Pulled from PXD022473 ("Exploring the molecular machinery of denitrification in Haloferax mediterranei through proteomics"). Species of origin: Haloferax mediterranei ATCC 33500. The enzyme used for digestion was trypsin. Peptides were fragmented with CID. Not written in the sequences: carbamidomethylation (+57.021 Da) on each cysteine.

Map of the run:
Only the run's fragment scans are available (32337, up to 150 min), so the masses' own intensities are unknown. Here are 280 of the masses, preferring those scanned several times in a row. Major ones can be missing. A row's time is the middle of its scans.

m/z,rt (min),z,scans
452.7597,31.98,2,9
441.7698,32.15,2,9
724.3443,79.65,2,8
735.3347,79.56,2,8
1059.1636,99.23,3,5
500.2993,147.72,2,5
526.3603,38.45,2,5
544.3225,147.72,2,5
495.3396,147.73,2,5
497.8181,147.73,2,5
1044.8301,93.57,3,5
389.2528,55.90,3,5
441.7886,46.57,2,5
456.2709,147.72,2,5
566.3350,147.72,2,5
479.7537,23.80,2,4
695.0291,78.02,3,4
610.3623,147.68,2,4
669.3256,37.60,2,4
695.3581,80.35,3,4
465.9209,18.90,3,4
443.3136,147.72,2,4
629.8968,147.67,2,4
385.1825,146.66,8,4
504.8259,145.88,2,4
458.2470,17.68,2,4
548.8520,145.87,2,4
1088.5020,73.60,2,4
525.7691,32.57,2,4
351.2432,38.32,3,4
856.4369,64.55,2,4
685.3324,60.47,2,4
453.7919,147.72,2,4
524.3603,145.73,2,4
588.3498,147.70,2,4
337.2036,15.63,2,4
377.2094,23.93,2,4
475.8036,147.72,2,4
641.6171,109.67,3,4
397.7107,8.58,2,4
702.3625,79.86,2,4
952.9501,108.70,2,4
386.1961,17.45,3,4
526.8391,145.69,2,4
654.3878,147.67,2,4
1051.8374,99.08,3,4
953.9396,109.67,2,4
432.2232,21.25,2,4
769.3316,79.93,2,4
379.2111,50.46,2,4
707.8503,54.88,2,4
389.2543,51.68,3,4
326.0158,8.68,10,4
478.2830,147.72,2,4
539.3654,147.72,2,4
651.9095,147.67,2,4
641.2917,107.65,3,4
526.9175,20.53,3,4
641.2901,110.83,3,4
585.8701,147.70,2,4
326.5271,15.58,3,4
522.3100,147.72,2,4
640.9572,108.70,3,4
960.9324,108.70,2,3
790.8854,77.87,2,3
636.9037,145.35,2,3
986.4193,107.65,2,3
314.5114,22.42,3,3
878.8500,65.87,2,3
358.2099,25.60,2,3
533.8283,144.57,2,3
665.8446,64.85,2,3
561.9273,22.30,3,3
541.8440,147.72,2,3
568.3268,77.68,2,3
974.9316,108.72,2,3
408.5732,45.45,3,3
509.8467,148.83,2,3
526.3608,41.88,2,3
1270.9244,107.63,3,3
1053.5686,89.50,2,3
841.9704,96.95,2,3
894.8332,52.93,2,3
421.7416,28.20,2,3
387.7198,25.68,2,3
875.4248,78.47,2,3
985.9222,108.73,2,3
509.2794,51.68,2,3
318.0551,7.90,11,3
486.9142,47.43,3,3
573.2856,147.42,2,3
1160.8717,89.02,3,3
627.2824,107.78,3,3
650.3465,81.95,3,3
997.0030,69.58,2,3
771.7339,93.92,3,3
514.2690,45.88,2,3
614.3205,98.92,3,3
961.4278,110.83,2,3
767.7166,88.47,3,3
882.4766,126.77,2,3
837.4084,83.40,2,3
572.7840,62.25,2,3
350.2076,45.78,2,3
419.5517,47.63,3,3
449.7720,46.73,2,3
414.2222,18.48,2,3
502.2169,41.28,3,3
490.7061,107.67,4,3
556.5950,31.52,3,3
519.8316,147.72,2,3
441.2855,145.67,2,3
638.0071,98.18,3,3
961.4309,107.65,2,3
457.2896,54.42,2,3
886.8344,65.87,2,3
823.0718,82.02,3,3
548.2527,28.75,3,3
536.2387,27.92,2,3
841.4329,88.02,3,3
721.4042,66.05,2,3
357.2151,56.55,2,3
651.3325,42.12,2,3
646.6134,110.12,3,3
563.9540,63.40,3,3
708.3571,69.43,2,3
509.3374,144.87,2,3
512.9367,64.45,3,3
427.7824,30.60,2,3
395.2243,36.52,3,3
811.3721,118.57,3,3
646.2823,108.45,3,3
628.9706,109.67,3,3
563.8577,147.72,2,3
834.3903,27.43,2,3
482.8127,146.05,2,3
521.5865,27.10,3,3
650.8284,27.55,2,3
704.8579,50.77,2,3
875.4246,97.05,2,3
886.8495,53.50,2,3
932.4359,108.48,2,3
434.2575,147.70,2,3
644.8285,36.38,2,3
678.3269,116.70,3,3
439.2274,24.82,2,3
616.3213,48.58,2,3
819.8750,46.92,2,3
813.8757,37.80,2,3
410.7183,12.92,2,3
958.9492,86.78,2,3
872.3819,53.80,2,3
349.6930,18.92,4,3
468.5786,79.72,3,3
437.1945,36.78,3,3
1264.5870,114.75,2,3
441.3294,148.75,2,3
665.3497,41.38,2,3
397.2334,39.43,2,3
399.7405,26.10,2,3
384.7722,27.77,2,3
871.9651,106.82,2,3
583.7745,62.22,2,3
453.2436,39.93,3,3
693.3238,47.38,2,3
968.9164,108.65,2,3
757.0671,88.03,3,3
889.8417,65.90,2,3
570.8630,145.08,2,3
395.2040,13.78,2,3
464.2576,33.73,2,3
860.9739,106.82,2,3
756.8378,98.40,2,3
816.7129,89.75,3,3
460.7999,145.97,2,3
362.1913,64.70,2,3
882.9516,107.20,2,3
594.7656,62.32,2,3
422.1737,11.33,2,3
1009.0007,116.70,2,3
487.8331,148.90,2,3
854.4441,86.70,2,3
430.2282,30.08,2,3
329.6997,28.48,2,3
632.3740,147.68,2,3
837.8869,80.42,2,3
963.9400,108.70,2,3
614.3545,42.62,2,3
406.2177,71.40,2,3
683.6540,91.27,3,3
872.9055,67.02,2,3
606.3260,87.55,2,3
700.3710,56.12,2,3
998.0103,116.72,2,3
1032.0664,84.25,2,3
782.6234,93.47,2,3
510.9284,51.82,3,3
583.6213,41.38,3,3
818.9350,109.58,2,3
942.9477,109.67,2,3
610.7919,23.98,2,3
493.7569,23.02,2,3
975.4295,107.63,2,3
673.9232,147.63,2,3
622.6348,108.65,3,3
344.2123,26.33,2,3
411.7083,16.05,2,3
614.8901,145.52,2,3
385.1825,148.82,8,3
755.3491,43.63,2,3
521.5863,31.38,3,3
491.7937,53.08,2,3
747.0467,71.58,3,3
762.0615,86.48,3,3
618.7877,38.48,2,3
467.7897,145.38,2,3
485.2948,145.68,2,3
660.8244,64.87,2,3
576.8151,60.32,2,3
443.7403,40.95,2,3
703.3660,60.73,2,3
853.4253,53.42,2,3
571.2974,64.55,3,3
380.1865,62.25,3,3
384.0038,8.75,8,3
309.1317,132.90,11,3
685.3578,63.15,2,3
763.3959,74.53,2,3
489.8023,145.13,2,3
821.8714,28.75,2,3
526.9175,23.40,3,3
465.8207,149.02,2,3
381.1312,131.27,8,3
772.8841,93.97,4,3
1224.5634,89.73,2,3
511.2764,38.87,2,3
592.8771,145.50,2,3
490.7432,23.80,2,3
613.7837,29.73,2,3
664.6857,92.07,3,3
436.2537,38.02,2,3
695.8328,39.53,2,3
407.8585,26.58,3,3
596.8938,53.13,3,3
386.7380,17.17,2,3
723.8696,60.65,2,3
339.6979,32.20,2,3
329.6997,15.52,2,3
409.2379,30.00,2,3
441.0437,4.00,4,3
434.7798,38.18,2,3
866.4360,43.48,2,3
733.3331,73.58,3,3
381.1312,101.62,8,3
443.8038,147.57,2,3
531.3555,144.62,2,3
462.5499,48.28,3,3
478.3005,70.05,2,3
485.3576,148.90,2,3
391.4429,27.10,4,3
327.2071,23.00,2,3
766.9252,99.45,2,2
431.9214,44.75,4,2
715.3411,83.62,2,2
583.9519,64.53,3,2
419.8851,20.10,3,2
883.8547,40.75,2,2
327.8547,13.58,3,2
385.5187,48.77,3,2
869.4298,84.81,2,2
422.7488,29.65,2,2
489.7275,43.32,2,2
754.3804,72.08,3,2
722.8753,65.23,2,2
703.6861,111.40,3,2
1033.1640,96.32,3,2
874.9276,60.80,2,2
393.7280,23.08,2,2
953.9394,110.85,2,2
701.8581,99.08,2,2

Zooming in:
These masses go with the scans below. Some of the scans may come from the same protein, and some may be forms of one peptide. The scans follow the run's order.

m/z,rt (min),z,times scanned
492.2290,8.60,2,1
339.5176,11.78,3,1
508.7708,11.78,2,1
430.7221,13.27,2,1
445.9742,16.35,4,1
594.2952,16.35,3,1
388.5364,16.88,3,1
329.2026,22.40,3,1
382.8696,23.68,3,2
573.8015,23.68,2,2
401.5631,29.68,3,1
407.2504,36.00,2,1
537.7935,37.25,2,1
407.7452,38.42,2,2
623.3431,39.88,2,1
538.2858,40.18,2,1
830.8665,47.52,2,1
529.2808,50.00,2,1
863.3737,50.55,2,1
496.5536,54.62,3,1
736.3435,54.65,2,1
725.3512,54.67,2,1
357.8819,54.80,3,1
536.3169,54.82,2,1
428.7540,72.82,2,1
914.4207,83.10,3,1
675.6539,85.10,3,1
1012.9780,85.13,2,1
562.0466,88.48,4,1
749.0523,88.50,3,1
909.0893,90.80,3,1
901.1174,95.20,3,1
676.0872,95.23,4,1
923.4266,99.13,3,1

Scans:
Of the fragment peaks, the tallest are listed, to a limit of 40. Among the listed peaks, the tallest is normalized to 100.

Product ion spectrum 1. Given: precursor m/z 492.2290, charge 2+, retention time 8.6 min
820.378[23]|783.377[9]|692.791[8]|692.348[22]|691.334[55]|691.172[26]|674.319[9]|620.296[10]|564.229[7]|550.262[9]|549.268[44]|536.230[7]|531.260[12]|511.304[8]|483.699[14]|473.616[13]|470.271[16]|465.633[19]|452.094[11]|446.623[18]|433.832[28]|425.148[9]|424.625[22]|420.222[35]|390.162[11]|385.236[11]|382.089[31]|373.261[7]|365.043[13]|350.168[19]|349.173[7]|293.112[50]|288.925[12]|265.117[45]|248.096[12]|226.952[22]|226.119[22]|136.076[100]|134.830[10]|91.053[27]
Top candidate: YEAAEASSR
Reliability: 0.90
Fragment matches: 420.222 = y4; 549.268 = y5; 620.296 = y6; 691.334 = y7; 820.378 = y8; 293.112 = b2; 564.229 = b5; 265.117 = a2; 136.076 = imm(Y)

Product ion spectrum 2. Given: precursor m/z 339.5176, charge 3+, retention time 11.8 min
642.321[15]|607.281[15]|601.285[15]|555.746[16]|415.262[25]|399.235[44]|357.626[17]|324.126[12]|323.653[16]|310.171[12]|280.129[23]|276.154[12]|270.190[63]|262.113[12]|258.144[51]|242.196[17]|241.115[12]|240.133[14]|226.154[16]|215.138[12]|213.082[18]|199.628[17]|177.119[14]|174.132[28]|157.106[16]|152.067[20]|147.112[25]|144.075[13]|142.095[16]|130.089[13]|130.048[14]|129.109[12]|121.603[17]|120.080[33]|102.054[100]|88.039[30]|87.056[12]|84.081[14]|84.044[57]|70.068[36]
Top candidate: RLEENVEK
Reliability: 0.99
Fragment matches: 147.112 = y1; 276.154 = y2; 270.190 = b2; 399.235 = b3; 642.321 = b5; 130.089 = y1-NH3; 258.144 = y2-H2O; 601.285 = y5-NH3; 242.196 = a2; 84.044 = imm(E-H2O); 84.081 = imm(K-NH3); 87.056 = imm(N); 102.054 = imm(E)

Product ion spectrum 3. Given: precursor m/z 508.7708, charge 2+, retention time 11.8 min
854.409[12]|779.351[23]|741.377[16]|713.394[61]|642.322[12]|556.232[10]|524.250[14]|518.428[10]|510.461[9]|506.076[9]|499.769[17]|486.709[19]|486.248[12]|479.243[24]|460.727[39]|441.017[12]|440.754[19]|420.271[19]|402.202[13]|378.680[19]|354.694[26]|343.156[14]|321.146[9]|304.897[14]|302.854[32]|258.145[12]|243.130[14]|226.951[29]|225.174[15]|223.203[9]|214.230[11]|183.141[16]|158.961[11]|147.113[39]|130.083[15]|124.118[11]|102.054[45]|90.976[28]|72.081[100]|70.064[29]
Top candidate: RLEENVEK
Reliability: 0.90
Fragment matches: 147.113 = y1; 642.322 = b5; 741.377 = b6; 258.145 = y2-H2O; 713.394 = a6; 499.769 = precursor-H2O++; 72.081 = imm(V); 102.054 = imm(E)

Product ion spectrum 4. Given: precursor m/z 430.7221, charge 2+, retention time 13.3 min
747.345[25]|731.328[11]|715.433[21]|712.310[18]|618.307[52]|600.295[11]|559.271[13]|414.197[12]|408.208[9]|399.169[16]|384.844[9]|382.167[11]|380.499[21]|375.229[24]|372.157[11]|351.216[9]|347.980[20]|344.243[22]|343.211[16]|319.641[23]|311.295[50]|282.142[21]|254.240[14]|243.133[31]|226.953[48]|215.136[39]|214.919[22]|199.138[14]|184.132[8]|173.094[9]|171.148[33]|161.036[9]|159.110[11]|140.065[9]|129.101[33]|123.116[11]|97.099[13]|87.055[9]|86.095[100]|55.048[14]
Top candidate: LEENVEK
Reliability: 0.80
Fragment matches: 375.229 = y3; 618.307 = y5; 747.345 = y6; 243.133 = b2; 129.101 = y1-H2O; 600.295 = y5-H2O; 215.136 = a2; 86.095 = imm(L/I); 87.055 = imm(N)

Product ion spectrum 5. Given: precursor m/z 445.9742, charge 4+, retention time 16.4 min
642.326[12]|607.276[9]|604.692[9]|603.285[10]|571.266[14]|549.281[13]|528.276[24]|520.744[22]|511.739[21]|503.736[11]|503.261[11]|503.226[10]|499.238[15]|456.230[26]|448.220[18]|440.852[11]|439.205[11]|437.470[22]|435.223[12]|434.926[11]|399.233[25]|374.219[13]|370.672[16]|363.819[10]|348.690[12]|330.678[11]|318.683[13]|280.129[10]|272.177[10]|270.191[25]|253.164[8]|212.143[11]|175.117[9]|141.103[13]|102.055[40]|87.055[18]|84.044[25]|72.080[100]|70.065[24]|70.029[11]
Compared with scan 2, this peptide measures about 764.34 Da heavier. Shared peaks include scan 2's b2, b3 and b5.
Top candidate: RLEENVEK[+43.0058]HNDQAR
Reliability: 0.90
Fragment matches: 175.117 = y1; 374.219 = y3; 603.285 = y5; 370.672 = y6++; 456.230 = y7++; 520.744 = y8++; 270.191 = b2; 399.233 = b3; 528.276 = b4; 642.326 = b5; 511.739 = y8-H2O++; 253.164 = b2-NH3; 72.080 = imm(V); 84.044 = imm(E-H2O); 87.055 = imm(N); 102.055 = imm(E)

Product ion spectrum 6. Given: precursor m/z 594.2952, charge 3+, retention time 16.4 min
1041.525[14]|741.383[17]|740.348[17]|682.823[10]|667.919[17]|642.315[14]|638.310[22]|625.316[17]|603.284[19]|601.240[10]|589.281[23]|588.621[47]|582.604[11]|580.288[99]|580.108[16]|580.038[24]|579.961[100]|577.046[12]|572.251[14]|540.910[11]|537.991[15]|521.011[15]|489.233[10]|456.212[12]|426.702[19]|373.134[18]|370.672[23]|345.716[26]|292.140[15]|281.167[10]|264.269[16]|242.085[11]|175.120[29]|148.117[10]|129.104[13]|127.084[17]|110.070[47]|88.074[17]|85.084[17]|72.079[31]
Top candidate: RLEENVEK[+43.0058]HNDQAR
Reliability: 0.40
Fragment matches: 175.120 = y1; 489.233 = y4; 603.284 = y5; 740.348 = y6; 370.672 = y6++; 642.315 = b5; 741.383 = b6; 1041.525 = b8; 682.823 = y11-H2O++; 127.084 = b2-NH3++; 638.310 = b10-NH3++; 588.621 = precursor-NH3+++; 373.134 = internal EEN; 72.079 = imm(V); 110.070 = imm(H)

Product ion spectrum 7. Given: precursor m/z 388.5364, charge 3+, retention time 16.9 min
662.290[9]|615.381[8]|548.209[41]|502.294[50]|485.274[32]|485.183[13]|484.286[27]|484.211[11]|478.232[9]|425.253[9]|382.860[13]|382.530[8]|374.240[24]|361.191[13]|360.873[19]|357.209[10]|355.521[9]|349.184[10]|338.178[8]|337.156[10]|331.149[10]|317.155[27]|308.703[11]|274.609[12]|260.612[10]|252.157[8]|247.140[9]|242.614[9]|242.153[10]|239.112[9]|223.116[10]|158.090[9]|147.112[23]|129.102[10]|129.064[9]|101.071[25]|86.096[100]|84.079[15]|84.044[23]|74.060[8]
Top candidate: M[+15.9949]RDELQQVK via the M+1 peak
Reliability: 0.95
Fragment matches: 147.112 = y1; 74.060 = y1++; 374.240 = y3; 502.294 = y4; 615.381 = y5; 548.209 = b4; 274.609 = b4++; 331.149 = b5++; 129.102 = y1-H2O; 357.209 = y3-NH3; 484.286 = y4-H2O; 485.274 = y4-NH3; 484.211 = b4-CH4SO; 382.530 = precursor-NH3+++; 84.044 = imm(E-H2O); 84.079 = imm(K-NH3); 86.096 = imm(L/I); 101.071 = imm(Q)

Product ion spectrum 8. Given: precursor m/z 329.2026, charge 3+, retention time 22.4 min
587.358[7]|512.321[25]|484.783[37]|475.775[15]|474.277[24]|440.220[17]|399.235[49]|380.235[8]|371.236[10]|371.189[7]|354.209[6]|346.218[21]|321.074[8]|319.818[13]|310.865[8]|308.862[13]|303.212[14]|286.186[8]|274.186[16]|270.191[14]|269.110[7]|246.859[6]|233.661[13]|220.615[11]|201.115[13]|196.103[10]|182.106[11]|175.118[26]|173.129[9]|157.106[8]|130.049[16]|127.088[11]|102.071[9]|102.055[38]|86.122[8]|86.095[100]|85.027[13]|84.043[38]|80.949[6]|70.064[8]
Top candidate: RLEIQK[+43.0058]R
Reliability: 0.80
Fragment matches: 175.118 = y1; 346.218 = y2; 474.277 = y3; 587.358 = y4; 270.191 = b2; 399.235 = b3; 512.321 = b4; 157.106 = y1-H2O; 127.088 = b2-NH3++; 371.236 = a3; 371.189 = internal EIQ; 84.043 = imm(E-H2O); 86.095 = imm(L/I); 102.055 = imm(E)

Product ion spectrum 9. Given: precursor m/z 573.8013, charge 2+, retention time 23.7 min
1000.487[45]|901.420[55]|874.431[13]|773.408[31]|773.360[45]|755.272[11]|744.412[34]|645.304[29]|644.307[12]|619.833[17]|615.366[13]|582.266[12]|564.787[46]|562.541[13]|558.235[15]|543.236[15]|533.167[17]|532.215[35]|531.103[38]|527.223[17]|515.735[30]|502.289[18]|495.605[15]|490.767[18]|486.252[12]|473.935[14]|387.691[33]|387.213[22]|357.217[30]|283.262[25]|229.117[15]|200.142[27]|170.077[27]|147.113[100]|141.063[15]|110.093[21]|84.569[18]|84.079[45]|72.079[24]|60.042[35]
Top candidate: MRDELQQVK
Reliability: 0.99
Fragment matches: 147.113 = y1; 502.289 = y4; 744.412 = y6; 532.215 = b4; 645.304 = b5; 773.360 = b6; 901.420 = b7; 1000.487 = b8; 357.217 = y3-NH3; 564.787 = precursor-H2O++; 72.079 = imm(V); 84.079 = imm(K-NH3)

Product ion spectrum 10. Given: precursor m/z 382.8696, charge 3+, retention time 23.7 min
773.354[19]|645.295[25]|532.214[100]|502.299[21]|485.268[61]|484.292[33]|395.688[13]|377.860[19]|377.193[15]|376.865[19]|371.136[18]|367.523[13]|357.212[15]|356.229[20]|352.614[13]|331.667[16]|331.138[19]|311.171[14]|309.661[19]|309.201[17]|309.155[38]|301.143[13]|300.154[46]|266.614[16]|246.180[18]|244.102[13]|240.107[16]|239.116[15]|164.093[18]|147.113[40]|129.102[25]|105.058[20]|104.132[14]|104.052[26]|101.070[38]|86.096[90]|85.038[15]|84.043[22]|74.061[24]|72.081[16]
The same neutral mass as scan 9, in a different charge state and at about the same time. The peaks in common include that scan's b4, b5, b6, y1 and y4.
Top candidate: MRDELQQVK
Reliability: 0.99
Fragment matches: 147.113 = y1; 74.061 = y1++; 246.180 = y2; 502.299 = y4; 532.214 = b4; 266.614 = b4++; 645.295 = b5; 773.354 = b6; 129.102 = y1-H2O; 356.229 = y3-H2O; 357.212 = y3-NH3; 485.268 = y4-NH3; 376.865 = precursor-H2O+++; 377.193 = precursor-NH3+++; 72.081 = imm(V); 84.043 = imm(E-H2O); 86.096 = imm(L/I); 101.070 = imm(Q); 104.052 = imm(M)

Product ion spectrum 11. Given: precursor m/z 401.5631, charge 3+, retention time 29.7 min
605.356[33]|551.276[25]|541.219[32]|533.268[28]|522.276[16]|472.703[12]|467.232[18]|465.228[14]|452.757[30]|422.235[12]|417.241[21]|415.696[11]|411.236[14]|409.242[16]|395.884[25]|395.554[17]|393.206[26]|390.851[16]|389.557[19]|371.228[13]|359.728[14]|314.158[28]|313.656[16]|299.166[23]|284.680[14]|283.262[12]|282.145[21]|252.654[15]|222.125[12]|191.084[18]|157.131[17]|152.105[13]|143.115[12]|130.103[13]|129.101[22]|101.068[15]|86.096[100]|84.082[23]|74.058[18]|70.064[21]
Top candidate: QGIADLTTQKK
Reliability: 0.90
Fragment matches: 605.356 = y5; 359.728 = y6++; 417.241 = y7++; 452.757 = y8++; 299.166 = b3; 129.101 = y1-H2O; 282.145 = b3-NH3; 467.232 = b5-H2O; 395.554 = precursor-H2O+++; 395.884 = precursor-NH3+++; 84.082 = imm(K-NH3); 86.096 = imm(L/I)

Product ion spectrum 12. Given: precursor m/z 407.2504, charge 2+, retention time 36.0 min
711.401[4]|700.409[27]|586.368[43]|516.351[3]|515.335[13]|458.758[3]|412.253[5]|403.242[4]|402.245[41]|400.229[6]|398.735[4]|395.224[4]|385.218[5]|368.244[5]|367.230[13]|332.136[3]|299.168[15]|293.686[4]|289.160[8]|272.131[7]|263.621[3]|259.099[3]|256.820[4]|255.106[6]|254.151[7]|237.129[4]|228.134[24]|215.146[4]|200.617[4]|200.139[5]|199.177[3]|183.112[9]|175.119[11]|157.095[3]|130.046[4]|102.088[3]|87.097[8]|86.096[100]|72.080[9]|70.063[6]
Top candidate: INALLNR
Reliability: 0.99
Fragment matches: 175.119 = y1; 289.160 = y2; 402.245 = y3; 515.335 = y4; 586.368 = y5; 293.686 = y5++; 700.409 = y6; 228.134 = b2; 299.168 = b3; 412.253 = b4; 272.131 = y2-NH3; 385.218 = y3-NH3; 395.224 = b4-NH3; 200.139 = a2; 398.735 = precursor-NH3++; 86.096 = imm(L/I)

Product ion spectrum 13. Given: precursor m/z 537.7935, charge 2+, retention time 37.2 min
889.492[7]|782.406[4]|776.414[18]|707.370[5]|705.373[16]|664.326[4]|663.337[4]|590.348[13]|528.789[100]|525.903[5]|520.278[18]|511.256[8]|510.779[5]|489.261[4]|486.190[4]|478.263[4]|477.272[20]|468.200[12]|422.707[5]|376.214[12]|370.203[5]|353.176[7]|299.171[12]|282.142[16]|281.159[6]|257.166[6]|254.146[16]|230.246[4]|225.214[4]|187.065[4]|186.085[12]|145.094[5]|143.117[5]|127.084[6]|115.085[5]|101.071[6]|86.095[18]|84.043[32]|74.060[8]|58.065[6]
Top candidate: QGIADLTTQK
Reliability: 0.99
Fragment matches: 376.214 = y3; 477.272 = y4; 590.348 = y5; 705.373 = y6; 776.414 = y7; 889.492 = y8; 186.085 = b2; 299.171 = b3; 370.203 = b4; 281.159 = b3-H2O; 282.142 = b3-NH3; 353.176 = b4-NH3; 468.200 = b5-NH3; 782.406 = b8-H2O; 101.071 = a1; 528.789 = precursor-H2O++; 74.060 = imm(T); 84.043 = imm(Q-NH3); 86.095 = imm(L/I)

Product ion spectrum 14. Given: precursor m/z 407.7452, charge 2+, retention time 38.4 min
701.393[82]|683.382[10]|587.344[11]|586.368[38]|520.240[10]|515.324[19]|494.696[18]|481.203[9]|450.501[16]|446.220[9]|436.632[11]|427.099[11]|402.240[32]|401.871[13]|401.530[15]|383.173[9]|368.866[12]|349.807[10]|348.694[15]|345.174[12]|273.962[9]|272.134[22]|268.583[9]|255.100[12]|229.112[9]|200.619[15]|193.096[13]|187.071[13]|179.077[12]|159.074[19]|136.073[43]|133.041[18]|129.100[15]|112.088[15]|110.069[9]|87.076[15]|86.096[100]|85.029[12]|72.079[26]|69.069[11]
Compared with scan 12, this peptide measures about 0.99 Da heavier. The peaks in common include scan 12's y3, y4 and y5. Moved by the same mass: that scan's y6 to 701.393.
Top candidate: IN[+0.9840]ALLNR
Reliability: 0.98
Fragment matches: 402.240 = y3; 515.324 = y4; 586.368 = y5; 701.393 = y6; 272.134 = y2-NH3; 86.096 = imm(L/I); 112.088 = imm(R-NH3)

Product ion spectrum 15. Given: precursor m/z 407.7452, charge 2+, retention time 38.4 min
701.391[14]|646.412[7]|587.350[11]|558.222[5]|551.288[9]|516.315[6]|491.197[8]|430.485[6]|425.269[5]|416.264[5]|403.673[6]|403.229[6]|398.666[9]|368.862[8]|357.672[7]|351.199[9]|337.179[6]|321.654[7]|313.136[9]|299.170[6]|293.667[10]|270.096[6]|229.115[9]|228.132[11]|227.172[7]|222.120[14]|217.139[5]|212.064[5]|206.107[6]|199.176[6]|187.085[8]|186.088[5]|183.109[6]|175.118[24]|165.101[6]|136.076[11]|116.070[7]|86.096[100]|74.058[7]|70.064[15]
Relative to scan 12, the neutral mass is about 0.99 Da heavier. The peaks in common include scan 12's b2, b3 and y1. Shifted by that mass: scan 12's y3 to 403.229, y4 to 516.315, y5 to 587.350, y6 to 701.391.
Top candidate: INALLN[+0.9840]R
Reliability: 0.98
Fragment matches: 175.118 = y1; 403.229 = y3; 516.315 = y4; 587.350 = y5; 701.391 = y6; 351.199 = y6++; 228.132 = b2; 299.170 = b3; 186.088 = internal NA; 229.115 = internal LN[+0.9840]; 86.096 = imm(L/I)

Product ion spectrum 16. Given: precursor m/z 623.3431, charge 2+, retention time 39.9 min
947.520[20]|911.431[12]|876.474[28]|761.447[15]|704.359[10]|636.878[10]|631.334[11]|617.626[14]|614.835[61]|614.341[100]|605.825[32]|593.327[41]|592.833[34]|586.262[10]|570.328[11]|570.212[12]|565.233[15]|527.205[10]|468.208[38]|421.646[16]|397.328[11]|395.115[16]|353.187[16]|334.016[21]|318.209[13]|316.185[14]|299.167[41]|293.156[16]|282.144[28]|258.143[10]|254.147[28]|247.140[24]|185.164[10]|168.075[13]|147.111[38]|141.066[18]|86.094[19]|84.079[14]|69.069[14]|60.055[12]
Relative to scan 13, the neutral mass is about 171.10 Da heavier. Shared peaks include scan 13's b3. Moved by the same mass: scan 13's y5 to 761.447 (y6 here), y6 to 876.474 (y7 here), y7 to 947.520 (y8 here).
Top candidate: QGIADLTTQK[+43.0058]K
Reliability: 0.85
Fragment matches: 147.111 = y1; 318.209 = y2; 761.447 = y6; 876.474 = y7; 947.520 = y8; 299.167 = b3; 631.334 = y5-NH3; 168.075 = b2-H2O; 282.144 = b3-NH3; 353.187 = b4-NH3; 468.208 = b5-NH3; 911.431 = b9-NH3; 614.341 = precursor-H2O++; 614.835 = precursor-NH3++; 316.185 = internal LTT; 84.079 = imm(K-NH3); 86.094 = imm(L/I)

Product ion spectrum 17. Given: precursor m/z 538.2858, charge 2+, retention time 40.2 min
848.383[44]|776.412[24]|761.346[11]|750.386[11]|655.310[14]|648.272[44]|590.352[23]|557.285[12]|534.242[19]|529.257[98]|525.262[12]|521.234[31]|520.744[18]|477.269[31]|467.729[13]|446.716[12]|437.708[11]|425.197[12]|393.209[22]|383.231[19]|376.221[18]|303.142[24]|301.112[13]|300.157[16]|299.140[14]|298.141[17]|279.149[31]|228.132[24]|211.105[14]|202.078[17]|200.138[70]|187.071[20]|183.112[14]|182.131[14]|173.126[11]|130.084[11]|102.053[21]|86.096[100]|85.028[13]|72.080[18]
Against scan 13, this peptide measures about 0.98 Da heavier. The peaks in common include that scan's y3, y4, y5 and y7. Moved by the same mass: that scan's b2 to 187.071, b3 to 300.157.
Top candidate: Q[+0.9840]GIADLTTQK
Reliability: 0.98
Fragment matches: 376.221 = y3; 477.269 = y4; 590.352 = y5; 776.412 = y7; 187.071 = b2; 300.157 = b3; 130.084 = y1-NH3; 102.053 = a1; 86.096 = imm(L/I)

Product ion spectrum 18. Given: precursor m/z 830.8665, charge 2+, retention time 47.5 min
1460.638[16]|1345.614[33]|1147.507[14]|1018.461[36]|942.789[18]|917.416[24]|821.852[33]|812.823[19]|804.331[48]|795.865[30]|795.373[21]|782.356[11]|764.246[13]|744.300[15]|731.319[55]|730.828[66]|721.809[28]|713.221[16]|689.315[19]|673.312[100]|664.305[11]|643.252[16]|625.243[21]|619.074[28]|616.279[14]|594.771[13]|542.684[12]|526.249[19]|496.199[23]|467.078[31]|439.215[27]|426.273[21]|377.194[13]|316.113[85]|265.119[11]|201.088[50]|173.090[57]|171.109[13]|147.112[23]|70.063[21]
Top candidate: AEDPTETLDYSYEK
Reliability: 0.99
Fragment matches: 147.112 = y1; 439.215 = y3; 526.249 = y4; 689.315 = y5; 804.331 = y6; 917.416 = y7; 1018.461 = y8; 1147.507 = y9; 1345.614 = y11; 673.312 = y11++; 1460.638 = y12; 730.828 = y12++; 201.088 = b2; 316.113 = b3; 643.252 = b6; 744.300 = b7; 616.279 = y10-NH3++; 664.305 = y11-H2O++; 721.809 = y12-H2O++; 496.199 = b5-H2O; 625.243 = b6-H2O; 173.090 = a2; 821.852 = precursor-H2O++; 70.063 = imm(P)

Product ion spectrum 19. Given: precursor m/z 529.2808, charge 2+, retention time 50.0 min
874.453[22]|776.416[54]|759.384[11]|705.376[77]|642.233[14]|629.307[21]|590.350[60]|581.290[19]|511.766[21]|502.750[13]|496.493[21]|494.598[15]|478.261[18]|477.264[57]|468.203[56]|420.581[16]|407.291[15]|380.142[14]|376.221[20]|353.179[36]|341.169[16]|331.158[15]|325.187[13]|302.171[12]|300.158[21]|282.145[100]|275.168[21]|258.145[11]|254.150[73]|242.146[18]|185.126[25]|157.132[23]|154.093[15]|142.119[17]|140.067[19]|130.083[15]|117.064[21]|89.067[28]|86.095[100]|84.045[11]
Relative to scan 13, the neutral mass is about 17.03 Da lighter. The peaks in common include that scan's y3, y4, y5, y6 and y7. Shifted by that mass: scan 13's b3 to 282.145, b4 to 353.179.
Top candidate: [-17.0265]-QGIADLTTQK
Reliability: 0.99
Fragment matches: 275.168 = y2; 376.221 = y3; 477.264 = y4; 590.350 = y5; 705.376 = y6; 776.416 = y7; 282.145 = b3; 353.179 = b4; 468.203 = b5; 581.290 = b6; 258.145 = y2-NH3; 759.384 = y7-NH3; 84.045 = a1; 254.150 = a3; 325.187 = a4; 157.132 = internal IA-CO; 185.126 = internal IA; 331.158 = internal TTQ; 86.095 = imm(L/I)

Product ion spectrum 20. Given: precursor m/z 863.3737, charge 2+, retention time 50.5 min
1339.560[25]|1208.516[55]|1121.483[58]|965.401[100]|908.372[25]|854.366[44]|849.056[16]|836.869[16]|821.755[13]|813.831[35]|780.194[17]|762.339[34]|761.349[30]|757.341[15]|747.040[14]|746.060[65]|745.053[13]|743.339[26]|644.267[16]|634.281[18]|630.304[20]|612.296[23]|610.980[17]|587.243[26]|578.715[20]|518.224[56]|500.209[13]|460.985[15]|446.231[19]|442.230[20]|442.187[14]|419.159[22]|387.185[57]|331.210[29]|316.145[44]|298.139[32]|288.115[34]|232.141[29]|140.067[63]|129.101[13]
Top candidate: VSEAMSGVGDEMSDVGR
Reliability: 0.99
Fragment matches: 232.141 = y2; 331.210 = y3; 446.231 = y4; 908.372 = y8; 965.401 = y9; 1121.483 = y11; 1208.516 = y12; 1339.560 = y13; 813.831 = y16++; 316.145 = b3; 387.185 = b4; 518.224 = b5; 761.349 = b8; 298.139 = b3-H2O; 500.209 = b5-H2O; 587.243 = b6-H2O; 644.267 = b7-H2O; 743.339 = b8-H2O; 854.366 = precursor-H2O++; 288.115 = internal SEA; 419.159 = internal SEAM

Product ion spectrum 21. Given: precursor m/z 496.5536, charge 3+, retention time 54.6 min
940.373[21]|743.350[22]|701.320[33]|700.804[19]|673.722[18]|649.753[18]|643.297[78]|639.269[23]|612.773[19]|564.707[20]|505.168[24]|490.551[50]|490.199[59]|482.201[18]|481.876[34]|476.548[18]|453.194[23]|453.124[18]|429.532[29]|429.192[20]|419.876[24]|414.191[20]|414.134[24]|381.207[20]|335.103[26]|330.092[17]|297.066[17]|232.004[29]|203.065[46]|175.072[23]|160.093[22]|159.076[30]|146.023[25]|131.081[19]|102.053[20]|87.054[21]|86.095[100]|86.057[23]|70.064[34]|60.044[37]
Top candidate: no confident match

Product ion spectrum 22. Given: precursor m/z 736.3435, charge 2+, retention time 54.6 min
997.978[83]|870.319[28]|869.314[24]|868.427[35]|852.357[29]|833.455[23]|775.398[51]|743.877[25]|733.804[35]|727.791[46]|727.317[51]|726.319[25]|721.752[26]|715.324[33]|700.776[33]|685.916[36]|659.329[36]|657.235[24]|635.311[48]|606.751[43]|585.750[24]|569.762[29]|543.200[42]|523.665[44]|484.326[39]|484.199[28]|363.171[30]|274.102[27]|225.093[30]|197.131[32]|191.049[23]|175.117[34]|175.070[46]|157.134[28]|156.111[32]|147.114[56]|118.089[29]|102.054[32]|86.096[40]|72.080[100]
Top candidate: SDAEVDTELETLK plus a sodium ion in place of a proton (+21.982 Da), site not determined
Reliability: 0.35
Fragment matches: 147.114 = y1; 833.455 = y7; 635.311 = y11++; 274.102 = b3; 869.314 = b8; 484.199 = b5-H2O; 175.070 = a2; 72.080 = imm(V); 86.096 = imm(L/I); 102.054 = imm(E)

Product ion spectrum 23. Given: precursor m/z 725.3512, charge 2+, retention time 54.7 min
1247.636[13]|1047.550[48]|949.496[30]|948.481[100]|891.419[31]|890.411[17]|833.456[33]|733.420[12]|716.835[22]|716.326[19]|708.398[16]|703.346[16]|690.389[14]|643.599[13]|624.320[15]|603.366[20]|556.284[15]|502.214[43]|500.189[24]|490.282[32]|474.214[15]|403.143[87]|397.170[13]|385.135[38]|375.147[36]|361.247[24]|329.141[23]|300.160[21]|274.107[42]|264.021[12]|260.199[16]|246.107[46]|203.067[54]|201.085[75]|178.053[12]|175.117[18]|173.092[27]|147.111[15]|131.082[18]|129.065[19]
Top candidate: SDAEVDTELETLK
Reliability: 0.99
Fragment matches: 147.111 = y1; 260.199 = y2; 361.247 = y3; 490.282 = y4; 603.366 = y5; 833.456 = y7; 948.481 = y8; 1047.550 = y9; 1247.636 = y11; 624.320 = y11++; 203.067 = b2; 274.107 = b3; 403.143 = b4; 502.214 = b5; 385.135 = b4-H2O; 246.107 = a3; 375.147 = a4; 474.214 = a5; 716.835 = precursor-NH3++; 173.092 = internal AE-CO; 201.085 = internal AE

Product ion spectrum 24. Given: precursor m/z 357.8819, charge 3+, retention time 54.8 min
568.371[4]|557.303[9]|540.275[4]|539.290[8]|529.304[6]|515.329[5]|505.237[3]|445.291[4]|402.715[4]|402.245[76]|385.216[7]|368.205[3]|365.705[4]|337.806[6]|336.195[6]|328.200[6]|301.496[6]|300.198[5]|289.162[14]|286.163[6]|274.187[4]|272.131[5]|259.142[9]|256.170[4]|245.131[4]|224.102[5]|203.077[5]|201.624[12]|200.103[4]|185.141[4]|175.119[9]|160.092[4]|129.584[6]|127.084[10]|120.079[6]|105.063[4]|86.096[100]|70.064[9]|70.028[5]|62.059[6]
Relative to scan 12, the neutral mass is about 258.14 Da heavier. The peaks in common include that scan's y1, y2, y3 and y4. Shifted by that mass: that scan's b3 to 557.303 (b5 here).
Top candidate: SK[+43.0058]INALLNR
Reliability: 0.65
Lower-ranked matches: [+43.0058]-SKINALLNR, 0.20
Fragment matches (best match): 175.119 = y1; 289.162 = y2; 402.245 = y3; 201.624 = y3++; 515.329 = y4; 259.142 = b2; 557.303 = b5; 272.131 = y2-NH3; 385.216 = y3-NH3; 539.290 = b5-H2O; 540.275 = b5-NH3; 86.096 = imm(L/I)

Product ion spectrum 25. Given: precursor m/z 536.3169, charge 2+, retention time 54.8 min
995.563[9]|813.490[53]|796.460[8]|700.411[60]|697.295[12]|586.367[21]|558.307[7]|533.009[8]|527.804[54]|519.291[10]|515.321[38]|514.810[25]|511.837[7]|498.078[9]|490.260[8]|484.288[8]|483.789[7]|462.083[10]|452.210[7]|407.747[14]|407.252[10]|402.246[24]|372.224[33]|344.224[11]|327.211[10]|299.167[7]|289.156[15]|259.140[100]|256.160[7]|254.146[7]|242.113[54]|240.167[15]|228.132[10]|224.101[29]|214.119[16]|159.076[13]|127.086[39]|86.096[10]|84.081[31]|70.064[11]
Relative to scan 12, the neutral mass is about 258.13 Da heavier. The peaks in common include that scan's y3, y5 and y6.
Top candidate: SK[+43.0058]INALLNR
Reliability: 0.85
Fragment matches: 402.246 = y3; 586.367 = y5; 700.411 = y6; 813.490 = y7; 407.252 = y7++; 259.140 = b2; 372.224 = b3; 796.460 = y7-NH3; 484.288 = y8-NH3++; 242.113 = b2-NH3; 527.804 = precursor-NH3++; 86.096 = imm(L/I)

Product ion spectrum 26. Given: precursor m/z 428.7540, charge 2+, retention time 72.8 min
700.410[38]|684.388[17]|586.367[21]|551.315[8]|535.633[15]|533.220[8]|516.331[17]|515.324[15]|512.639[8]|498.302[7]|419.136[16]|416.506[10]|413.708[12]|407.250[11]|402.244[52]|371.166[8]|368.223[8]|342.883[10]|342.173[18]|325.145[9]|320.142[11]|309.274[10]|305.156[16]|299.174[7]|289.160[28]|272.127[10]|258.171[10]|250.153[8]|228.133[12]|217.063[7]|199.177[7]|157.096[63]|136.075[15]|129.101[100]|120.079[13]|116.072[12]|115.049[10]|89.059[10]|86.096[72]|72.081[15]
Relative to scan 12, this peptide measures about 43.01 Da heavier. Shared peaks include scan 12's y2, y3, y4, y5 and y6. Moved by the same mass: scan 12's b3 to 342.173.
Top candidate: [+43.0058]-INALLNR
Reliability: 0.90
Fragment matches: 289.160 = y2; 402.244 = y3; 515.324 = y4; 258.171 = y4++; 586.367 = y5; 700.410 = y6; 157.096 = b1; 342.173 = b3; 498.302 = y4-NH3; 325.145 = b3-NH3; 551.315 = b5-NH3; 129.101 = a1; 228.133 = internal LN; 86.096 = imm(L/I)

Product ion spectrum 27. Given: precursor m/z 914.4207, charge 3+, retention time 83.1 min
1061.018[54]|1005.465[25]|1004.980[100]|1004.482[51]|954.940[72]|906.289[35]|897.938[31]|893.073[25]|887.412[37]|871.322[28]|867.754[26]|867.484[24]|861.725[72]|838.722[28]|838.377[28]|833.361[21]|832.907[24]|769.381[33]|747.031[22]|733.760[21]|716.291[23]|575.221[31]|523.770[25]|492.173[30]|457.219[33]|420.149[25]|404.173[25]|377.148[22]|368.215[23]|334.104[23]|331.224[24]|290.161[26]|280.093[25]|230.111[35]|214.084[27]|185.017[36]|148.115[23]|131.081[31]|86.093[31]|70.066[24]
Top candidate: SAAM[+15.9949]DELVDEGAFDEVLSDKDAIER
Reliability: 0.90
Fragment matches: 523.770 = y9++; 832.907 = y15++; 954.940 = y17++; 1004.482 = y18++; 1061.018 = y19++; 861.725 = y23+++; 230.111 = b3; 377.148 = b4; 492.173 = b5; 833.361 = b8; 716.291 = b7-H2O; 131.081 = a2; 334.104 = internal AM[+15.9949]D; 1004.980 = y18++ iso1

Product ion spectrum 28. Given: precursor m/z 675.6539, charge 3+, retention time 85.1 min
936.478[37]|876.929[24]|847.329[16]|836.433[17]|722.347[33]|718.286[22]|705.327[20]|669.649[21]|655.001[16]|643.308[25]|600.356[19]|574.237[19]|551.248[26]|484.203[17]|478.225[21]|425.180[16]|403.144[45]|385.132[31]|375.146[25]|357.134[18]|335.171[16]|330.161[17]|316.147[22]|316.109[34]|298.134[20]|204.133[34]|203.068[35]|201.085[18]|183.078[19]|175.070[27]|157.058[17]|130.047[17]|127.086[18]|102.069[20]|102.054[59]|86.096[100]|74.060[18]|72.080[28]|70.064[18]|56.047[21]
Compared with scan 23, this peptide measures about 575.25 Da heavier. Shared peaks include that scan's b2 and b4. Shifted by that mass: that scan's y1 to 722.347 (y6 here), y3 to 936.478 (y8 here).
Top candidate: SDAEVDTELETLK[+43.0058]SEMGK
Reliability: 0.90
Fragment matches: 74.060 = y1++; 204.133 = y2; 335.171 = y3; 551.248 = y5; 722.347 = y6; 936.478 = y8; 203.068 = b2; 403.144 = b4; 718.286 = b7; 847.329 = b8; 705.327 = y6-NH3; 385.132 = b4-H2O; 484.203 = b5-H2O; 175.070 = a2; 669.649 = precursor-H2O+++; 201.085 = internal AE; 316.147 = internal VDT; 72.080 = imm(V); 86.096 = imm(L/I); 102.054 = imm(E)

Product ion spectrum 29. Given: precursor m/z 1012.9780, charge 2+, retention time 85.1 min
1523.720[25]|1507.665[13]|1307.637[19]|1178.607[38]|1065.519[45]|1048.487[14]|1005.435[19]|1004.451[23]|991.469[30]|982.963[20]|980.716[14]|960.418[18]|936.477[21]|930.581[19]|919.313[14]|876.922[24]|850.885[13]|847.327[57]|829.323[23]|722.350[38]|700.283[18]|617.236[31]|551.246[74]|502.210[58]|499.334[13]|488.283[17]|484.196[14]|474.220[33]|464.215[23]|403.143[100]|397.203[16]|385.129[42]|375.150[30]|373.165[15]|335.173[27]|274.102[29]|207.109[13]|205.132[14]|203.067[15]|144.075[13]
The same neutral mass as scan 28, at another charge and at about the same time. The peaks in common include that scan's b2, b4, b8, y3, y5, y6 and y8.
Top candidate: SDAEVDTELETLK[+43.0058]SEMGK
Reliability: 0.90
Fragment matches: 335.173 = y3; 464.215 = y4; 551.246 = y5; 722.350 = y6; 936.477 = y8; 1065.519 = y9; 1178.607 = y10; 1307.637 = y11; 1523.720 = y13; 203.067 = b2; 274.102 = b3; 403.143 = b4; 502.210 = b5; 617.236 = b6; 847.327 = b8; 960.418 = b9; 1048.487 = y9-NH3; 385.129 = b4-H2O; 484.196 = b5-H2O; 700.283 = b7-H2O; 829.323 = b8-H2O; 375.150 = a4; 474.220 = a5; 1004.451 = precursor-NH3++

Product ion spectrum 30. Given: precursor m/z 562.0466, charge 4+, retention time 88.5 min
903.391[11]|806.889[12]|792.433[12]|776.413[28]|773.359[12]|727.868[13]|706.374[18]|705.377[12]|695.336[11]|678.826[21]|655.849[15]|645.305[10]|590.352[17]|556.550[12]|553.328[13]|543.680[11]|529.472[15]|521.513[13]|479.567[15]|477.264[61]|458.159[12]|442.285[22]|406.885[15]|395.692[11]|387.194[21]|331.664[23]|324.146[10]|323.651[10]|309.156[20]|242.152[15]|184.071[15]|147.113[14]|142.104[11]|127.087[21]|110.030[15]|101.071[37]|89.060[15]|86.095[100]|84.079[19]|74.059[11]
Top candidate: MRDELQQVK[+43.0058]QGIADLTTQK
Reliability: 0.40
Fragment matches: 147.113 = y1; 74.059 = y1++; 477.264 = y4; 590.352 = y5; 705.377 = y6; 776.413 = y7; 645.305 = b5; 773.359 = b6; 678.826 = b11++; 792.433 = y14-NH3++; 242.152 = internal GIA; 84.079 = imm(K-NH3); 86.095 = imm(L/I); 101.071 = imm(Q)

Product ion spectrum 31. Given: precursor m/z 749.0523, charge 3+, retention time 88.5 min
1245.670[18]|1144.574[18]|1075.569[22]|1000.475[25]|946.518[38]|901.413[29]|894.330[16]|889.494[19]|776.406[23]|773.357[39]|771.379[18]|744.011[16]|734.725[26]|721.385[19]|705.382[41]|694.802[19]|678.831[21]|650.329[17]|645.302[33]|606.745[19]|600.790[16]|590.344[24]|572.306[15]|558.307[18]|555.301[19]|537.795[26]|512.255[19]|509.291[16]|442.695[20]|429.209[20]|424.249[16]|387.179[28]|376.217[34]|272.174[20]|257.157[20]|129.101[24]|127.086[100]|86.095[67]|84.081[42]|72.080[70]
Against scan 9, this peptide measures about 1098.55 Da heavier. Recurring here: scan 9's b5, b6, b7 and b8. Moved by the same mass: scan 9's y1 to 1245.670 (y11 here).
Top candidate: MRDELQQVK[+43.0058]QGIADLTTQK
Reliability: 0.90
Fragment matches: 376.217 = y3; 590.344 = y5; 705.382 = y6; 776.406 = y7; 889.494 = y8; 946.518 = y9; 537.795 = y10++; 1245.670 = y11; 645.302 = b5; 773.357 = b6; 387.179 = b6++; 901.413 = b7; 1000.475 = b8; 650.329 = b10++; 678.831 = b11++; 129.101 = y1-H2O; 257.157 = y2-H2O; 442.695 = b7-NH3++; 72.080 = imm(V); 84.081 = imm(K-NH3); 86.095 = imm(L/I)

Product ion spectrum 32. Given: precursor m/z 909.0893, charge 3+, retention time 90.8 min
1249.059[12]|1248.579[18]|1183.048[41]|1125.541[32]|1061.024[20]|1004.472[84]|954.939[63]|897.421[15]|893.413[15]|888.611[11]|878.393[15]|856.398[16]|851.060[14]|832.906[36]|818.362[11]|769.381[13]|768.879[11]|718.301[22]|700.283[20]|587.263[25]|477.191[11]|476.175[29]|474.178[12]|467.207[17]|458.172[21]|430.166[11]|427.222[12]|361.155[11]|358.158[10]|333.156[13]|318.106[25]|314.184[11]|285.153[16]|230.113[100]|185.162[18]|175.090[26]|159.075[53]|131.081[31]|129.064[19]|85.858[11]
Relative to scan 27, this peptide measures about 15.99 Da lighter. The peaks in common include scan 27's b3, y15++, y17++, y18++ and y19++. Moved by the same mass, divided by the ion's charge: scan 27's b4 to 361.155, b5 to 476.175, y23+++ to 856.398.
Top candidate: SAAMDELVDEGAFDEVLSDKDAIER
Reliability: 0.90
Fragment matches: 768.879 = y13++; 832.906 = y15++; 897.421 = y16++; 954.939 = y17++; 1004.472 = y18++; 1061.024 = y19++; 1125.541 = y20++; 1183.048 = y21++; 1248.579 = y22++; 856.398 = y23+++; 159.075 = b2; 230.113 = b3; 361.155 = b4; 476.175 = b5; 718.301 = b7; 458.172 = b5-H2O; 700.283 = b7-H2O; 131.081 = a2; 333.156 = a4; 129.064 = internal GA; 358.158 = internal DEL; 769.381 = y13++ iso1

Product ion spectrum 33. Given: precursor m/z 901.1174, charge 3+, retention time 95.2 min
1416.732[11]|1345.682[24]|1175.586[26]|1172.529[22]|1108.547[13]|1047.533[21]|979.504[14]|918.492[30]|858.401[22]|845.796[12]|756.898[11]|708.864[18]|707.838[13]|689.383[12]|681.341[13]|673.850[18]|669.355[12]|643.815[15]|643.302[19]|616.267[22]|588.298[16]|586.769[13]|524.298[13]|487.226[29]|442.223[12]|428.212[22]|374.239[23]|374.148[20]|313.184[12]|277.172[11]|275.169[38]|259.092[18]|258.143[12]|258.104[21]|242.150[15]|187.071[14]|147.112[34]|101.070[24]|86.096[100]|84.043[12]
Top candidate: MNQIEELDAQIAGLQETQDSLVQK
Reliability: 0.99
Fragment matches: 147.112 = y1; 275.169 = y2; 374.239 = y3; 689.383 = y6; 918.492 = y8; 1047.533 = y9; 1175.586 = y10; 588.298 = y10++; 1345.682 = y12; 1416.732 = y13; 708.864 = y13++; 374.148 = b3; 487.226 = b4; 616.267 = b5; 858.401 = b7; 1172.529 = b10; 258.143 = y2-NH3; 756.898 = y14-NH3++; 187.071 = internal DA; 242.150 = internal QI; 259.092 = internal EE; 313.184 = internal AQI; 428.212 = internal LDAQ; 84.043 = imm(E-H2O); 86.096 = imm(L/I); 101.070 = imm(Q)

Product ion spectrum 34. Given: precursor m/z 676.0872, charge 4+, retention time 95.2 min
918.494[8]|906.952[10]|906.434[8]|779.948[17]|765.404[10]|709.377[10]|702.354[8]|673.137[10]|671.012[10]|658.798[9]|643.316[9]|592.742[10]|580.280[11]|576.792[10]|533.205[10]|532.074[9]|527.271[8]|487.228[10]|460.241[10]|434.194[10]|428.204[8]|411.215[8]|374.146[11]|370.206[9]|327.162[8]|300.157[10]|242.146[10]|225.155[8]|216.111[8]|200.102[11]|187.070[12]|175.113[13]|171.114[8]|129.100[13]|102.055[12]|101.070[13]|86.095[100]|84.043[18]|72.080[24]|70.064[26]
The same neutral mass as scan 33, at another charge and at about the same time. Recurring here: scan 33's b3, b4 and y8.
Top candidate: MNQIEELDAQIAGLQETQDSLVQK
Reliability: 0.60
Fragment matches: 918.494 = y8; 765.404 = y14++; 374.146 = b3; 487.228 = b4; 300.157 = internal LDA; 370.206 = internal QIAG; 72.080 = imm(V); 84.043 = imm(E-H2O); 86.095 = imm(L/I); 101.070 = imm(Q); 102.055 = imm(E)

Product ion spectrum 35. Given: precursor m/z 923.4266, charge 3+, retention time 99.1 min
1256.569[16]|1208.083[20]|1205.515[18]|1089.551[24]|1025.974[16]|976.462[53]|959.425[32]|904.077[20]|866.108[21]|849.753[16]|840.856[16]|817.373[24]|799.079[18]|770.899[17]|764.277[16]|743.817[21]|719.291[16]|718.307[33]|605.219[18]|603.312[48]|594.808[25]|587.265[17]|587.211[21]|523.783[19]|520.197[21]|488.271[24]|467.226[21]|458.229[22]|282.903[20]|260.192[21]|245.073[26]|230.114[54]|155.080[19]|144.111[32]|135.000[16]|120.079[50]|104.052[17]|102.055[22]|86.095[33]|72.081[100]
Top candidate: SAAMDELVDEGAFDEVLSDK[+43.0058]DAIER
Reliability: 0.40
Fragment matches: 603.312 = y5; 976.462 = y8; 1089.551 = y9; 594.808 = y10++; 1025.974 = y18++; 230.114 = b3; 605.219 = b6; 718.307 = b7; 817.373 = b8; 959.425 = y8-NH3; 587.211 = b6-H2O; 72.081 = imm(V); 86.095 = imm(L/I); 102.055 = imm(E); 104.052 = imm(M); 120.079 = imm(F)

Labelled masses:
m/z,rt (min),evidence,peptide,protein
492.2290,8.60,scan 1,YEAAEASSR,pspA
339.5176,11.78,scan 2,RLEENVEK,pspA
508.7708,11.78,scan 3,RLEENVEK,pspA
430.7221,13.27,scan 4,LEENVEK (uncertain),"pspA, if the peptide is right"
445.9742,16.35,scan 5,RLEENVEK[+43.0058]HNDQAR,pspA
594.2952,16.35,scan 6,RLEENVEK[+43.0058]HNDQAR (only a guess),"pspA, if the peptide is right"
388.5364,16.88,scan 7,M[+15.9949]RDELQQVK via the M+1 peak,pspA
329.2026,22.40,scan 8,RLEIQK[+43.0058]R (uncertain),"pspA, if the peptide is right"
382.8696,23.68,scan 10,MRDELQQVK,pspA
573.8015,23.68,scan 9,MRDELQQVK,pspA
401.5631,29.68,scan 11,QGIADLTTQKK,pspA
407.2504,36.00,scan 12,INALLNR,pspA
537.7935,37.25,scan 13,QGIADLTTQK,pspA
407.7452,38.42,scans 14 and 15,IN[+0.9840]ALLNR,pspA
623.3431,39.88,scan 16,QGIADLTTQK[+43.0058]K,pspA
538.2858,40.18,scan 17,Q[+0.9840]GIADLTTQK,pspA
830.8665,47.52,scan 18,AEDPTETLDYSYEK,pspA
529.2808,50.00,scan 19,[-17.0265]-QGIADLTTQK,pspA
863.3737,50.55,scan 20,VSEAMSGVGDEMSDVGR,pspA
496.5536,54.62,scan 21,unlabelled,-
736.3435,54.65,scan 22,"SDAEVDTELETLK and a sodium ion in place of a proton (+21.982 Da), position not fixed by the fragments (only a guess)","pspA, if the peptide is right"
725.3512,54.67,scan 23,SDAEVDTELETLK,pspA
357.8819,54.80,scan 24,SK[+43.0058]INALLNR (site uncertain),pspA
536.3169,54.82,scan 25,SK[+43.0058]INALLNR,pspA
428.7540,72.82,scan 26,[+43.0058]-INALLNR,pspA
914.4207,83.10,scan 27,SAAM[+15.9949]DELVDEGAFDEVLSDKDAIER,pspA
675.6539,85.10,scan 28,SDAEVDTELETLK[+43.0058]SEMGK,pspA
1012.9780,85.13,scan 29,SDAEVDTELETLK[+43.0058]SEMGK,pspA
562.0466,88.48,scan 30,MRDELQQVK[+43.0058]QGIADLTTQK (only a guess),"pspA, if the peptide is right"
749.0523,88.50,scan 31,MRDELQQVK[+43.0058]QGIADLTTQK,pspA
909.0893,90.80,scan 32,SAAMDELVDEGAFDEVLSDKDAIER,pspA
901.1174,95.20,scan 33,MNQIEELDAQIAGLQETQDSLVQK,pspA
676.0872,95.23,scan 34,MNQIEELDAQIAGLQETQDSLVQK (uncertain),"pspA, if the peptide is right"
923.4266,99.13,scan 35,SAAMDELVDEGAFDEVLSDK[+43.0058]DAIER (only a guess),"pspA, if the peptide is right"

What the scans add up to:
- Scans 1, 2, 3, 5, 7, 9, 10, 11, 12, 13, 14, 15, 16, 17, 18, 19, 20, 23, 24, 25, 26, 27, 28, 29, 31, 32 and 33: 15 peptides of Phage-shock protein (pspA, I3R7X6). These scans cover residues 13-55, 63-76, 98-121, 143-168, 184-208 and 215-232 of its 281 residues. Scans 4, 6, 8, 22, 30, 34 and 35 may belong here too.